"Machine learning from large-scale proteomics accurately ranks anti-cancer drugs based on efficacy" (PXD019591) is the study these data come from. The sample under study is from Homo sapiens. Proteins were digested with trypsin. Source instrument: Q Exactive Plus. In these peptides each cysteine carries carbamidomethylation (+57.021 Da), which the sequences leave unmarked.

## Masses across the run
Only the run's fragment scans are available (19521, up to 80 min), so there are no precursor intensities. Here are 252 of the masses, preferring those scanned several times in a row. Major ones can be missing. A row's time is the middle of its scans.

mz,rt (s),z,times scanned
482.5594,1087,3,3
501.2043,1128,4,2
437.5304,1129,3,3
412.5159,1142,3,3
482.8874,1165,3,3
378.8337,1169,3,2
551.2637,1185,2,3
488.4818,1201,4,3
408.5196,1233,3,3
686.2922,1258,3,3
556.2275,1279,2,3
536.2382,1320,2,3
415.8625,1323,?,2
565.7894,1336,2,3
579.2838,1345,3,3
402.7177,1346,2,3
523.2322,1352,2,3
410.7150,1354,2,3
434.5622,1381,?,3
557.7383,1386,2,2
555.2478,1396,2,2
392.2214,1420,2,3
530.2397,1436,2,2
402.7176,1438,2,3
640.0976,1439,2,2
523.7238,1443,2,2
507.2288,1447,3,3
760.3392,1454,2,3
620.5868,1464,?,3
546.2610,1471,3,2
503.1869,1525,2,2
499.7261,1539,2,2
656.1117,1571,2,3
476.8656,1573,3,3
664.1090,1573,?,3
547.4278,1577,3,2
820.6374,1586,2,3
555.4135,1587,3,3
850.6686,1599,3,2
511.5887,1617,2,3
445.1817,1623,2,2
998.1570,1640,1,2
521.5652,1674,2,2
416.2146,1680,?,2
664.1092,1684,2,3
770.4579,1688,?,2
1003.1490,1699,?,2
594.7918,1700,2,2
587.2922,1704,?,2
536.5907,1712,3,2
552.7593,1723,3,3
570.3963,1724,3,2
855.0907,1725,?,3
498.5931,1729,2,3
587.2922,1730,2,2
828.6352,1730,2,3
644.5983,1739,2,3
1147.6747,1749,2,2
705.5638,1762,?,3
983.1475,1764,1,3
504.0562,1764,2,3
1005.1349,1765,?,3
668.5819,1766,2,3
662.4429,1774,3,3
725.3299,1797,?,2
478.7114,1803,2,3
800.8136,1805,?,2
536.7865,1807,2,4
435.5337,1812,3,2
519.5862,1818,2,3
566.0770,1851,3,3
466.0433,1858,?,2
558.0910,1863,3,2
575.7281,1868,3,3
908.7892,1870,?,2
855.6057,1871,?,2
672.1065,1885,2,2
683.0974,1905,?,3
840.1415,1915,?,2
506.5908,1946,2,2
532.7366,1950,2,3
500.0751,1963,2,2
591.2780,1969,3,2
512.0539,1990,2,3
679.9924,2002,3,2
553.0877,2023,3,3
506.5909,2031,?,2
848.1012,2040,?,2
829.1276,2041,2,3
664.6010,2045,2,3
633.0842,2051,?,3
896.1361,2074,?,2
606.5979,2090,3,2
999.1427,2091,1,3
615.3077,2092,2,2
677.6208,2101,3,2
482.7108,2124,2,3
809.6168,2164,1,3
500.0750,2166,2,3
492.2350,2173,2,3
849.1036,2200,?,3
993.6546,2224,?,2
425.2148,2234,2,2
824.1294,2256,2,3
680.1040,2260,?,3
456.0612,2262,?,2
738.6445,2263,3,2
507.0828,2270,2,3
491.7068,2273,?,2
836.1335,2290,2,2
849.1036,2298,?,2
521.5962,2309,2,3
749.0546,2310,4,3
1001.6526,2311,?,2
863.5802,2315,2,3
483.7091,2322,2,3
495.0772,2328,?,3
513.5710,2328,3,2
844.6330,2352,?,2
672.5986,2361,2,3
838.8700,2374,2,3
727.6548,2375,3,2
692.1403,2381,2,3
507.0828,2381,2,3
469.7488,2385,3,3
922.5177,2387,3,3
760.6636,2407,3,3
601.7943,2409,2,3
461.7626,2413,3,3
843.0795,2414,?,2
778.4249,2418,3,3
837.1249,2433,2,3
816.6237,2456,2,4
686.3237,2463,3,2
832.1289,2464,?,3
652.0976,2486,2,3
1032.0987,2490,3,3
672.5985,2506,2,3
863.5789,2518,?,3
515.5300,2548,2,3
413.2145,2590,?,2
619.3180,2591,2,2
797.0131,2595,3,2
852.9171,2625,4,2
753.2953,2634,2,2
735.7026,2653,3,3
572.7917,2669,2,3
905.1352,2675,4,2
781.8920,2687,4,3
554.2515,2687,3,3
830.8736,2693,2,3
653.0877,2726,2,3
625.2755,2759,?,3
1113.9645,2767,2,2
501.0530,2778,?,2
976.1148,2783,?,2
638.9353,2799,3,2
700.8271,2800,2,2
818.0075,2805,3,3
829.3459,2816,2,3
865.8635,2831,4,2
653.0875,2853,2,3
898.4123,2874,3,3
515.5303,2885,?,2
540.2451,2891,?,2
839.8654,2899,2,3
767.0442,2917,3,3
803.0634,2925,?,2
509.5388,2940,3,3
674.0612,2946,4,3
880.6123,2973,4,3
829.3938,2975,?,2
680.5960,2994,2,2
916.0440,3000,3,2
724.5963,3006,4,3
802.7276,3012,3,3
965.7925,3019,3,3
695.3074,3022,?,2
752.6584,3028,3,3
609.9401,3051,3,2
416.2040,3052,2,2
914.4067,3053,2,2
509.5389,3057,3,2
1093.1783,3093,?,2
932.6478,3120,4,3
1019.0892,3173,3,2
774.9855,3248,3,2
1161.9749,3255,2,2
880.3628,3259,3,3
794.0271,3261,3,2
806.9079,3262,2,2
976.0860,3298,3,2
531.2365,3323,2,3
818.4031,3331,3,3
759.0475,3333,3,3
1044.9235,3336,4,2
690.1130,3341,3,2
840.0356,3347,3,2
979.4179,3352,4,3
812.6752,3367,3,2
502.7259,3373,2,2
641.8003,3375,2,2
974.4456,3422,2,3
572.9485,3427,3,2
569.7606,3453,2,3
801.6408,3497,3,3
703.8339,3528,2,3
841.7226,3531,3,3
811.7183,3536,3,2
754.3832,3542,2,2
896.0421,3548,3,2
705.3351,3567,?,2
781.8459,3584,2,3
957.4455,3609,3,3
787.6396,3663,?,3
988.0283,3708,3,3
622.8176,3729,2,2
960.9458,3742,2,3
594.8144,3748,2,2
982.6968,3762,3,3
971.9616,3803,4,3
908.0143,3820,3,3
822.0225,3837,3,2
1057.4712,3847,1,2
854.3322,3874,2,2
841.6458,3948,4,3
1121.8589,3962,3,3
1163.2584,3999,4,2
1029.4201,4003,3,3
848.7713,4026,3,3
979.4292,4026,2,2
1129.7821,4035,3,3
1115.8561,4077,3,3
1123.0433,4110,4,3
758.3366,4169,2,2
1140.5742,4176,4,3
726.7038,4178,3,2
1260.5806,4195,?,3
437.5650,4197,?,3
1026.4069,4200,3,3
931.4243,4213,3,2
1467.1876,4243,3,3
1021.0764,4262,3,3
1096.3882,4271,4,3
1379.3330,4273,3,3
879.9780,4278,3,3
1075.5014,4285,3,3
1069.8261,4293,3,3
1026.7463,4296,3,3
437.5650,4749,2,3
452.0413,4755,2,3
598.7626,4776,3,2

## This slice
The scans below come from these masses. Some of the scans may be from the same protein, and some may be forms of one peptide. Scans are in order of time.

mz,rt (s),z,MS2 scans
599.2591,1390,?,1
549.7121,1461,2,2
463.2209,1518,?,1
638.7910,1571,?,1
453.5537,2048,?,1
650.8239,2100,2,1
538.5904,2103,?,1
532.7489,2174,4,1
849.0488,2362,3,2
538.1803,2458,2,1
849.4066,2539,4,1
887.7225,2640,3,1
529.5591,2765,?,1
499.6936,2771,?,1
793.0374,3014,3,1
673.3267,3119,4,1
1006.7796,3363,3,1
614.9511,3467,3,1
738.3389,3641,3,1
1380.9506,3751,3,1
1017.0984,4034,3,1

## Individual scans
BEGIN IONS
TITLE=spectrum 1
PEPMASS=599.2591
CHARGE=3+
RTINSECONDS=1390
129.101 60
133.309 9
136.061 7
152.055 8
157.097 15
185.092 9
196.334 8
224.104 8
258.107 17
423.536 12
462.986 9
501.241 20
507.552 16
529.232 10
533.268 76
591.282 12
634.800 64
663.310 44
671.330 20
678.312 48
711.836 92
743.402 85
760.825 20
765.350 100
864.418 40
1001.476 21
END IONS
Plausible peptides: {"SSTPGS(ph)PTHVSSGSNASR": "90%"}
Peak assignments: y6 at 591.282, y7 at 678.312, y8 at 765.350, y9 at 864.418, y10 at 1001.476, y10^2 at 501.241, y15^2 at 760.825, y15^3 at 507.552, y13-H3PO4^2 at 634.800, y14-H3PO4^2 at 663.310, y15-H3PO4^2 at 711.836, b3-H2O at 258.107

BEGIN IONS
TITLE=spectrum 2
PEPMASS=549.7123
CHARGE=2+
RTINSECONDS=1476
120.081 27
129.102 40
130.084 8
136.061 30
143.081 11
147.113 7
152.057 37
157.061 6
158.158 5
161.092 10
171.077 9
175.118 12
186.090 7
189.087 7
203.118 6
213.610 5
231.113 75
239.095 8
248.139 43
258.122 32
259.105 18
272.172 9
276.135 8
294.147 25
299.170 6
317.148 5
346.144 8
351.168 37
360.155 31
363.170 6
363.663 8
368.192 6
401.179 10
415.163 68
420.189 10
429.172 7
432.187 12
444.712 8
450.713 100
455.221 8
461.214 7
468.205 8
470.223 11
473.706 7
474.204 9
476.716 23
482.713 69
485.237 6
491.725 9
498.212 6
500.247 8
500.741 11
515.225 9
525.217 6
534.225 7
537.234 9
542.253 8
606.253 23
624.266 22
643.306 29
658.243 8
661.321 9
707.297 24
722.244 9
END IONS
Plausible peptides: {"QFTSSSS(ph)M(ox)K": "55%", "QFTSS(ph)SSM(ox)K": "20%", "QFTSSS(ph)SM(ox)K": "10%", "QFTS(ph)SSSM(ox)K": "10%"}
Peak assignments for the leading candidate: y1 at 147.113, y2 at 294.147, y6 at 722.244, b2 at 276.135, y1-H2O at 129.102, y1-NH3 at 130.084, y3-H3PO4 at 363.170, y5-H3PO4 at 537.234, y6-H3PO4 at 624.266, y6-CH4SO at 658.243, b2-H2O at 258.122, b2-NH3 at 259.105, b3-NH3 at 360.155, b5-NH3 at 534.225, b7-H3PO4 at 707.297, a2 at 248.139, immonium F at 120.081

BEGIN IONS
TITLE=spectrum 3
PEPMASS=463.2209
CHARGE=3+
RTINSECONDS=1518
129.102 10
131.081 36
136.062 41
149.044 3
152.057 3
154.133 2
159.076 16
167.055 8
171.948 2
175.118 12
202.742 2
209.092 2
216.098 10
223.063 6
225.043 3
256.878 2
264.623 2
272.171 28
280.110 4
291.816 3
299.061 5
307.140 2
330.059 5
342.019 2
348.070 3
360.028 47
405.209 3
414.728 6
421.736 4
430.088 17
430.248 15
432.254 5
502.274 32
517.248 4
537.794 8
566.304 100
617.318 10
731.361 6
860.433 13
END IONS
Plausible peptides: {"SAGAGSPARPPS(ph)PR": "85%"}
Peak assignments: y1 at 175.118, y2 at 272.171, b2 at 159.076, b3 at 216.098, y8-H3PO4^2 at 430.248, y10-H3PO4^2 at 502.274, y11-H3PO4^2 at 537.794, y12-H3PO4^2 at 566.304, a2 at 131.081

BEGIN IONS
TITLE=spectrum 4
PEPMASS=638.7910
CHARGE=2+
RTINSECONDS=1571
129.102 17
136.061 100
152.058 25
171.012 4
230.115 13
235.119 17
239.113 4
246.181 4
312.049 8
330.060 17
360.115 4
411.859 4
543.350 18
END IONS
Plausible peptides: {"HPGCTT(ph)PVTVK": "70%", "HPGCT(ph)TPVTVK": "20%"}
Peak assignments for the leading candidate: y2 at 246.181, y5 at 543.350, b2 at 235.119, y1-H2O at 129.102

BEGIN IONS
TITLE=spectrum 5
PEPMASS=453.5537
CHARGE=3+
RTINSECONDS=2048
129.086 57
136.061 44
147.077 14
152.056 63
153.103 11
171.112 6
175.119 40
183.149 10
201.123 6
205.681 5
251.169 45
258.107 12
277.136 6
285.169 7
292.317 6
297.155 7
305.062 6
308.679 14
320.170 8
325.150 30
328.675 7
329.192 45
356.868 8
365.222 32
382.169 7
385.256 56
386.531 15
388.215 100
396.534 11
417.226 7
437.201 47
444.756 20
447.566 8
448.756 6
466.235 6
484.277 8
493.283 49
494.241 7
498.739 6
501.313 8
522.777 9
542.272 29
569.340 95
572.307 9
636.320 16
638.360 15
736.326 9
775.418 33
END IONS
Plausible peptides: {"SSTPLHS(ph)PSPIR": "98%"}
Peak assignments: y1 at 175.119, y3 at 385.256, y5 at 569.340, y5^2 at 285.169, y6 at 736.326, y7^2 at 437.201, y9^2 at 542.272, y11^2 at 636.320, y6-H3PO4 at 638.360, y7-H3PO4 at 775.418, y7-H3PO4^2 at 388.215, y8-H3PO4^2 at 444.756, y9-H3PO4^2 at 493.283, b3-H2O at 258.107, a2 at 147.077, int HS(ph) at 305.062

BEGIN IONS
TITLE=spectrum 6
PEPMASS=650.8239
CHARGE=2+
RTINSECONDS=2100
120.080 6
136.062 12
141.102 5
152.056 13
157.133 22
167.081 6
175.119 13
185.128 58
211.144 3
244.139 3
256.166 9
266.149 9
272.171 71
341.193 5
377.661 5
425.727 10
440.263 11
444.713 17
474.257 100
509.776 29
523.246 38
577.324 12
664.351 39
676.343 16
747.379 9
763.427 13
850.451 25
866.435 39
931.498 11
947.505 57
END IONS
Plausible peptides: {"LAAPSVSHVS(ph)PR": "99%"}
Peak assignments: y1 at 175.119, y2 at 272.171, y9^2 at 523.246, b2 at 185.128, b3 at 256.166, y3-H3PO4 at 341.193, y4-H3PO4 at 440.263, y5-H3PO4 at 577.324, y6-H3PO4 at 664.351, y7-H3PO4 at 763.427, y8-H3PO4 at 850.451, y8-H3PO4^2 at 425.727, y9-H3PO4 at 947.505, y9-H3PO4^2 at 474.257, y10-H3PO4^2 at 509.776, b10-H3PO4 at 931.498, a2 at 157.133

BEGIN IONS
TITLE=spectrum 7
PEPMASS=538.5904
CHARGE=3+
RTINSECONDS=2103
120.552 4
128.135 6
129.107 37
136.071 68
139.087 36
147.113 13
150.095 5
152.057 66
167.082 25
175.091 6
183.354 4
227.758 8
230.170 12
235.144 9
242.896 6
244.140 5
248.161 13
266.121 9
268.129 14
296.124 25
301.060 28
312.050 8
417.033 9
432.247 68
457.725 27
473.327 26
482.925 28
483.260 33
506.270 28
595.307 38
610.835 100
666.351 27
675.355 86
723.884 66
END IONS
Plausible peptides: {"S(ph)PESRPSVVYPSTK": "99%"}
Peak assignments: y1 at 147.113, y2 at 248.161, y4 at 432.247, y5 at 595.307, y11^2 at 610.835, y12^2 at 675.355, y13^2 at 723.884, y13^3 at 482.925, y12-H2O^2 at 666.351, b2-H3PO4 at 167.082, b3-H3PO4 at 296.124, int SR at 244.140, y13^3+i at 483.260

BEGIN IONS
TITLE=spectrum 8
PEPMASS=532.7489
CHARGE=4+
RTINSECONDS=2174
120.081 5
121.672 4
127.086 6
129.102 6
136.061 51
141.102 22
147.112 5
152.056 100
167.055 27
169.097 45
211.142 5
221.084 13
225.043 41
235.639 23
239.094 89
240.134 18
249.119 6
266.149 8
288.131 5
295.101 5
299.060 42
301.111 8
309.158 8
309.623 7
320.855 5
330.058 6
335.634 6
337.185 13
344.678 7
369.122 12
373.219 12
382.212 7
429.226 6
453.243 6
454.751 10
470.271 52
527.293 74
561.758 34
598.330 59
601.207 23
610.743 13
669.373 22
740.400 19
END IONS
Plausible peptides: {"QRS(ph)PS(ph)PAPAPAPAAAAGPPTR": "90%"}
Peak assignments: y3 at 373.219, y4 at 470.271, y4^2 at 235.639, y5 at 527.293, y6 at 598.330, y7 at 669.373, y8 at 740.400, y10^2 at 454.751, b11^2 at 610.743, y4-NH3 at 453.243, b5-H3PO4^2 at 309.623, b11-H3PO4^2 at 561.758, int APA at 240.134, int PAP at 266.149, int PAPA at 337.185

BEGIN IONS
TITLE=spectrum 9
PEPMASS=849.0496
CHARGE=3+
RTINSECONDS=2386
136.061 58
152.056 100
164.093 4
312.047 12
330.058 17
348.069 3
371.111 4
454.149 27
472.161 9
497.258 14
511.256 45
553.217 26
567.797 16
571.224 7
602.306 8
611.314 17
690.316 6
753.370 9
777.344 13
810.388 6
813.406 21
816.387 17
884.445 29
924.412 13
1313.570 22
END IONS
Plausible peptides: {"RLLEGEDAHLSSSQFSSGSQS(ph)SR": "25%", "RLLEGEDAHLSSSQFSSGS(ph)QSSR": "20%", "RLLEGEDAHLSSSQFSSGSQSS(ph)R": "20%", "RLLEGEDAHLSSSQFSS(ph)GSQSSR": "20%"}
Peak assignments for the leading candidate: b7 at 813.406, b8 at 884.445, b9^2 at 511.256, b10^2 at 567.797, b11^2 at 611.314, y7-H3PO4 at 690.316, y8-H3PO4 at 777.344, y9-H3PO4 at 924.412, y13-H3PO4 at 1313.570, b11-H2O^2 at 602.306, b14-H2O^2 at 753.370, prec-H3PO4^3 at 816.387

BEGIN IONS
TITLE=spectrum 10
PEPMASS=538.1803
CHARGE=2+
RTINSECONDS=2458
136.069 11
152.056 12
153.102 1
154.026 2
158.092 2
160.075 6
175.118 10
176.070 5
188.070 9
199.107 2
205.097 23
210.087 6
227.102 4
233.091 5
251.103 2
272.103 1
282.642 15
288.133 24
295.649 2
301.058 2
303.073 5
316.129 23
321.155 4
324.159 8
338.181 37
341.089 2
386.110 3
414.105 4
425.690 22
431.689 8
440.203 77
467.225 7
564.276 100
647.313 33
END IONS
Plausible peptides: {"S(ph)YT(ph)PEYR": "99%"}
Peak assignments: y1 at 175.118, y2 at 338.181, y3 at 467.225, y4 at 564.276, y4^2 at 282.642, y1-NH3 at 158.092, y2-NH3 at 321.155, y5-H3PO4 at 647.313, y5-H3PO4^2 at 324.159, b2-H3PO4 at 233.091, b3-H3PO4 at 414.105, a2 at 303.073, int PE-CO at 199.107, int PE at 227.102

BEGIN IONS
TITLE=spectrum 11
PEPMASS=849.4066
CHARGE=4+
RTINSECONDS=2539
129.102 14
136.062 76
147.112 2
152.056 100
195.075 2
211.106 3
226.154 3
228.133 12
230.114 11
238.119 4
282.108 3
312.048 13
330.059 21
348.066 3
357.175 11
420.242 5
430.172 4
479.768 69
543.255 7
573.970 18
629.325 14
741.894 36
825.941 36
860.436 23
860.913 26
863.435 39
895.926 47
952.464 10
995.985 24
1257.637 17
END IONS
Plausible peptides: {"INEWLTKT(ph)PDGNKS(ph)PAPKPSDLRPGDVSSK": "70%", "INEWLT(ph)KTPDGNKS(ph)PAPKPSDLRPGDVSSK": "20%"}
Peak assignments for the leading candidate: y1 at 147.112, y4 at 420.242, y9^2 at 479.768, y12 at 1257.637, y12^2 at 629.325, y14^2 at 741.894, y16^2 at 825.941, b2 at 228.133, b3 at 357.175, b4 at 543.255, y1-H2O at 129.102, b2-NH3 at 211.106, int NEW at 430.172

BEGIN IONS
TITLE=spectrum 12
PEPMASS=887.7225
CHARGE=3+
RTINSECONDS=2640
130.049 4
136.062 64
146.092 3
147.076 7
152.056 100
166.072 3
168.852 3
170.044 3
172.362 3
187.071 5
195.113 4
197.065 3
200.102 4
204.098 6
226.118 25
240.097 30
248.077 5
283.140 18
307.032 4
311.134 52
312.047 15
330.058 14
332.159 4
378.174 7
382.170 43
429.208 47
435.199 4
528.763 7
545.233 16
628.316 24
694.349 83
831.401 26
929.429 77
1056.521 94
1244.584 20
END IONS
Plausible peptides: {"QQAAYYAQTS(ph)PQGMPQHPPAPQGQ": "70%", "QQAAYYAQT(ph)SPQGMPQHPPAPQGQ": "10%", "QQAAYY(ph)AQTSPQGMPQHPPAPQGQ": "5%"}
Peak assignments for the leading candidate: y1 at 147.076, y2 at 204.098, y3 at 332.159, y4 at 429.208, y7 at 694.349, y8 at 831.401, y10 at 1056.521, y10^2 at 528.763, y12 at 1244.584, y1-NH3 at 130.049, y2-NH3 at 187.071, b2-NH3 at 240.097, b3-NH3 at 311.134, b4-NH3 at 382.170, b5-NH3 at 545.233, int PP at 195.113, int QA at 200.102, int PQ at 226.118, int PQG at 283.140, int PQHPPA at 628.316

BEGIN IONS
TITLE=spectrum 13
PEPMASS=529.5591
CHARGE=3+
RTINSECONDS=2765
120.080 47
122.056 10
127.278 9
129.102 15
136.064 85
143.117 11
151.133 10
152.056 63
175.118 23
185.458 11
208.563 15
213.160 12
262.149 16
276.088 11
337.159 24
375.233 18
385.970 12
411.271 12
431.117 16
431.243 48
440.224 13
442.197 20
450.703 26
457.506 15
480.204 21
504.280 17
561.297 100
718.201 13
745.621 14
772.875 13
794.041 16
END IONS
Plausible peptides: {"AQHPDYS(ph)FGELSR": "70%", "AQHPDY(ph)SFGELSR": "30%"}
Peak assignments for the leading candidate: y1 at 175.118, y2 at 262.149, y3 at 375.233, y4 at 504.280, y5 at 561.297, b3 at 337.159, immonium F at 120.080

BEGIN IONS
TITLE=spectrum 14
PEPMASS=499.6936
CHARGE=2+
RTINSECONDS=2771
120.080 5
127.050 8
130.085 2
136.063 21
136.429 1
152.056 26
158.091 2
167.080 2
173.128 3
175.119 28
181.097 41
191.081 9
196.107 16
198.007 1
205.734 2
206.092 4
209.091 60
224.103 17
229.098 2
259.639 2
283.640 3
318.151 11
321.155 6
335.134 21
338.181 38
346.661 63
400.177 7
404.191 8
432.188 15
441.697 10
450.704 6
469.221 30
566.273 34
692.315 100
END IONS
Plausible peptides: {"(pyro)-QPGS(ph)PMYR": "99%"}
Peak assignments: y1 at 175.119, y2 at 338.181, y3 at 469.221, y4 at 566.273, y4^2 at 283.640, b2 at 209.091, y1-NH3 at 158.091, y2-NH3 at 321.155, y5-H3PO4^2 at 318.151, y6-H3PO4 at 692.315, y6-H3PO4^2 at 346.661, b2-H2O at 191.081, b4-H3PO4 at 335.134, b5-H3PO4 at 432.188, a2 at 181.097, prec-H3PO4^2 at 450.704, int PM at 229.098

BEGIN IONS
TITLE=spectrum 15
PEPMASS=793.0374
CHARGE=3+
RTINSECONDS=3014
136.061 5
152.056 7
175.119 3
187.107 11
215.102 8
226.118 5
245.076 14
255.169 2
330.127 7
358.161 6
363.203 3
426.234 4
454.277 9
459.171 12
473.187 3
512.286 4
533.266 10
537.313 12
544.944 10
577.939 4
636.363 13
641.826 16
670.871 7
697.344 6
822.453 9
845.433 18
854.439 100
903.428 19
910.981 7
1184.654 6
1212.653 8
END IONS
Plausible peptides: {"DVDELPSLQPSVGS(ph)PSRPSSSR": "55%", "DVDELPSLQPS(ph)VGSPSRPSSSR": "20%", "DVDELPSLQPSVGSPS(ph)RPSSSR": "15%"}
Peak assignments for the leading candidate: y1 at 175.119, y5 at 533.266, y17^2 at 903.428, b2 at 215.102, b3 at 330.127, b4 at 459.171, y13-H3PO4^2 at 641.826, y17-H3PO4^2 at 854.439, y18-H3PO4^2 at 910.981, a2 at 187.107, int QP at 226.118, int DE at 245.076, int DEL at 358.161, int PSLQ at 426.234

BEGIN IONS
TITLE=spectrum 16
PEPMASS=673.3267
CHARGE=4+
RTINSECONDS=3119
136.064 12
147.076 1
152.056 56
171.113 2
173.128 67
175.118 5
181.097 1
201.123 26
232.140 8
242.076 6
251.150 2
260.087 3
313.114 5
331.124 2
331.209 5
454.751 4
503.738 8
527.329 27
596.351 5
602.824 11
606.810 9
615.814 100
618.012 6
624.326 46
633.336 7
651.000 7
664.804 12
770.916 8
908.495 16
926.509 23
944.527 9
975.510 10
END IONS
Plausible peptides: not identified

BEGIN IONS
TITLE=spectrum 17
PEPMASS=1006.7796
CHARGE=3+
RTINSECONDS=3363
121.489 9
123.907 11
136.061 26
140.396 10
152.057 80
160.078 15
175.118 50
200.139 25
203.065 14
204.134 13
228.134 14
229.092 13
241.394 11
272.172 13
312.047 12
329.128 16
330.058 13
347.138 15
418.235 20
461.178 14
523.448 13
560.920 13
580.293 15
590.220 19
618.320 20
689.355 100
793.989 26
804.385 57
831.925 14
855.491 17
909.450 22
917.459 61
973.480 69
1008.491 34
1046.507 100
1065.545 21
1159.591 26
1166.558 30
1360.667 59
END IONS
Plausible peptides: {"MTNNEDSLS(ph)PTSSTLSNLELDAAEKDR": "55%", "MTNNEDSLSPTSS(ph)TLSNLELDAAEKDR": "15%", "MTNNEDSLSPTS(ph)STLSNLELDAAEKDR": "10%", "MTNNEDSLSPT(ph)SSTLSNLELDAAEKDR": "10%"}
Peak assignments for the leading candidate: y1 at 175.118, y3 at 418.235, y5 at 618.320, y6 at 689.355, y7 at 804.385, y8 at 917.459, y9 at 1046.507, y10 at 1159.591, y10^2 at 580.293, y12 at 1360.667, b3 at 347.138, b4 at 461.178, b5 at 590.220, y19-H3PO4^2 at 1008.491, b3-H2O at 329.128, int NL-CO at 200.139, int DS at 203.065, int NL at 228.134, int NN at 229.092

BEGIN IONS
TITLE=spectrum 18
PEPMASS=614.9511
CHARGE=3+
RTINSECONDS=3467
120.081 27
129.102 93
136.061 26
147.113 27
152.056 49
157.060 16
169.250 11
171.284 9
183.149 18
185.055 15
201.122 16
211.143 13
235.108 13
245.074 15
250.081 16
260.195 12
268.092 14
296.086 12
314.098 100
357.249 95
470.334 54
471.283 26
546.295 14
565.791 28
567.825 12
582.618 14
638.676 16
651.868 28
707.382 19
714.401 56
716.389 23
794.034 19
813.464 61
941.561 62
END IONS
Plausible peptides: {"S(ph)DEEDFVKVEDLPLK": "99%"}
Peak assignments: y1 at 147.113, y2 at 260.195, y3 at 357.249, y4 at 470.334, y6 at 714.401, y7 at 813.464, y8 at 941.561, y8^2 at 471.283, y11^2 at 651.868, y12^2 at 716.389, y1-H2O at 129.102, y12-H2O^2 at 707.382, b2-H3PO4 at 185.055, b3-H3PO4 at 314.098, int LP-CO at 183.149, int LP at 211.143, int DE at 245.074, immonium F at 120.081

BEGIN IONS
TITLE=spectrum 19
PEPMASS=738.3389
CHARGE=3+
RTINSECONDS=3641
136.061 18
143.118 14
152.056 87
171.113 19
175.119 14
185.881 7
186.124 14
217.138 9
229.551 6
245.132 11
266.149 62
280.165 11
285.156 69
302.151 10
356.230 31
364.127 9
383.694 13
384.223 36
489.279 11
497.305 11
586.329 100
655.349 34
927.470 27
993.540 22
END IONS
Plausible peptides: {"GLNVIGASDQS(ph)PLQS(ph)PSNLR": "75%", "GLNVIGAS(ph)DQSPLQS(ph)PSNLR": "15%"}
Peak assignments for the leading candidate: y1 at 175.119, y4 at 489.279, y5 at 586.329, b2 at 171.113, b3 at 285.156, b4 at 384.223, b5 at 497.305, y6-H3PO4 at 655.349, y9-H3PO4 at 993.540, a2 at 143.118, a4 at 356.230

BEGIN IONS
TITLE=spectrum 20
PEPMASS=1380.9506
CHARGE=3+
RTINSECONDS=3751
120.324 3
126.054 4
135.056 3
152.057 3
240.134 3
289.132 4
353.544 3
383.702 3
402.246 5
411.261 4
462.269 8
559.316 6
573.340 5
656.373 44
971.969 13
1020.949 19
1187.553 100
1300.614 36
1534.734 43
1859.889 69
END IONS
Plausible peptides: {"AAPPPPALT(ph)PDSQTVDSSCKT(ph)PEVSFLPEEATEEAGVR": "20%", "AAPPPPALTPDS(ph)QTVDSSCKT(ph)PEVSFLPEEATEEAGVR": "5%", "AAPPPPALTPDSQTVDS(ph)SCKT(ph)PEVSFLPEEATEEAGVR": "5%", "AAPPPPALTPDSQTVDSS(ph)CKT(ph)PEVSFLPEEATEEAGVR": "5%"}
Peak assignments for the leading candidate: y4 at 402.246, y11 at 1187.553, y14 at 1534.734, y17 at 1859.889, y18^2 at 1020.949, b3 at 240.134, y18-H3PO4^2 at 971.969, int CK at 289.132, int PPPPAL at 573.340

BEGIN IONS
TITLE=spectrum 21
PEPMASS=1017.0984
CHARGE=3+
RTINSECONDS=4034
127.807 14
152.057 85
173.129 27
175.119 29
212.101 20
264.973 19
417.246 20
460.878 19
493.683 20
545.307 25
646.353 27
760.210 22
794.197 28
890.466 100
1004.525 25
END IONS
Plausible peptides: {"S(ph)LTTECHLLDS(ph)PGLNCSNPFTQLER": "30%", "SLT(ph)TECHLLDS(ph)PGLNCSNPFTQLER": "15%", "SLTT(ph)ECHLLDS(ph)PGLNCSNPFTQLER": "15%", "SLTTECHLLDS(ph)PGLNCS(ph)NPFTQLER": "10%"}
Peak assignments for the leading candidate: y1 at 175.119, y3 at 417.246, y4 at 545.307, y5 at 646.353, y7 at 890.466, y8 at 1004.525

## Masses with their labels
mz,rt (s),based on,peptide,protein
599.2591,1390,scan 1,SSTPGS(ph)PTHVSSGSNASR,HAPSTR1
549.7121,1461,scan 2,QFTSSSS(ph)M(ox)K (site uncertain),"KRT14 (or a close relative), a contaminant"
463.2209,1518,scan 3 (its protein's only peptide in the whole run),SAGAGSPARPPS(ph)PR,LSM11 (rests on one peptide)
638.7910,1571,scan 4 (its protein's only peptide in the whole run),HPGCTT(ph)PVTVK (site uncertain),KIF20B (rests on one peptide)
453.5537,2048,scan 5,SSTPLHS(ph)PSPIR,BAG3
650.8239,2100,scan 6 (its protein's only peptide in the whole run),LAAPSVSHVS(ph)PR,ATRIP (rests on one peptide)
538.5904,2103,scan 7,S(ph)PESRPSVVYPSTK,HELZ
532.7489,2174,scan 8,QRS(ph)PS(ph)PAPAPAPAAAAGPPTR,SCAF1
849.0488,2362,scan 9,RLLEGEDAHLSSSQFSSGSQS(ph)SR (site uncertain),"KRT14 (or a close relative), a contaminant"
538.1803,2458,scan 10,S(ph)YT(ph)PEYR,TRA2A
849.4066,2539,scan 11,INEWLTKT(ph)PDGNKS(ph)PAPKPSDLRPGDVSSK (site uncertain),CALD1 (or a close relative)
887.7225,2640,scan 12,QQAAYYAQTS(ph)PQGMPQHPPAPQGQ (site uncertain),FUBP1
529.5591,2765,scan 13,AQHPDYS(ph)FGELSR (site uncertain),PBRM1
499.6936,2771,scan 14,(pyro)-QPGS(ph)PMYR,USP36
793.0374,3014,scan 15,DVDELPSLQPSVGS(ph)PSRPSSSR (site uncertain),STRN
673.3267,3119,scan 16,unknown,-
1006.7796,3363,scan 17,MTNNEDSLS(ph)PTSSTLSNLELDAAEKDR (site uncertain),MRTFB
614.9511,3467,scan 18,S(ph)DEEDFVKVEDLPLK,PCM1
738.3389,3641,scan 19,GLNVIGASDQS(ph)PLQS(ph)PSNLR (site uncertain),PLEKHA5
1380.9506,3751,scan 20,AAPPPPALT(ph)PDSQTVDSSCKT(ph)PEVSFLPEEATEEAGVR (only a guess),"SCAF1, if the peptide is right"
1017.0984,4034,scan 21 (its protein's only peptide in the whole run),S(ph)LTTECHLLDS(ph)PGLNCSNPFTQLER (only a guess),"DLGAP5, if the peptide is right (rests on one peptide)"

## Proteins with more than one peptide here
- Scans 2 and 9: 2 peptides of Keratin, type I cytoskeletal 14 (KRT14, P02533), a common contaminant. These scans cover residues 7-15 and 417-439 of its 472 residues. 1 of the peptides could also come from a close relative.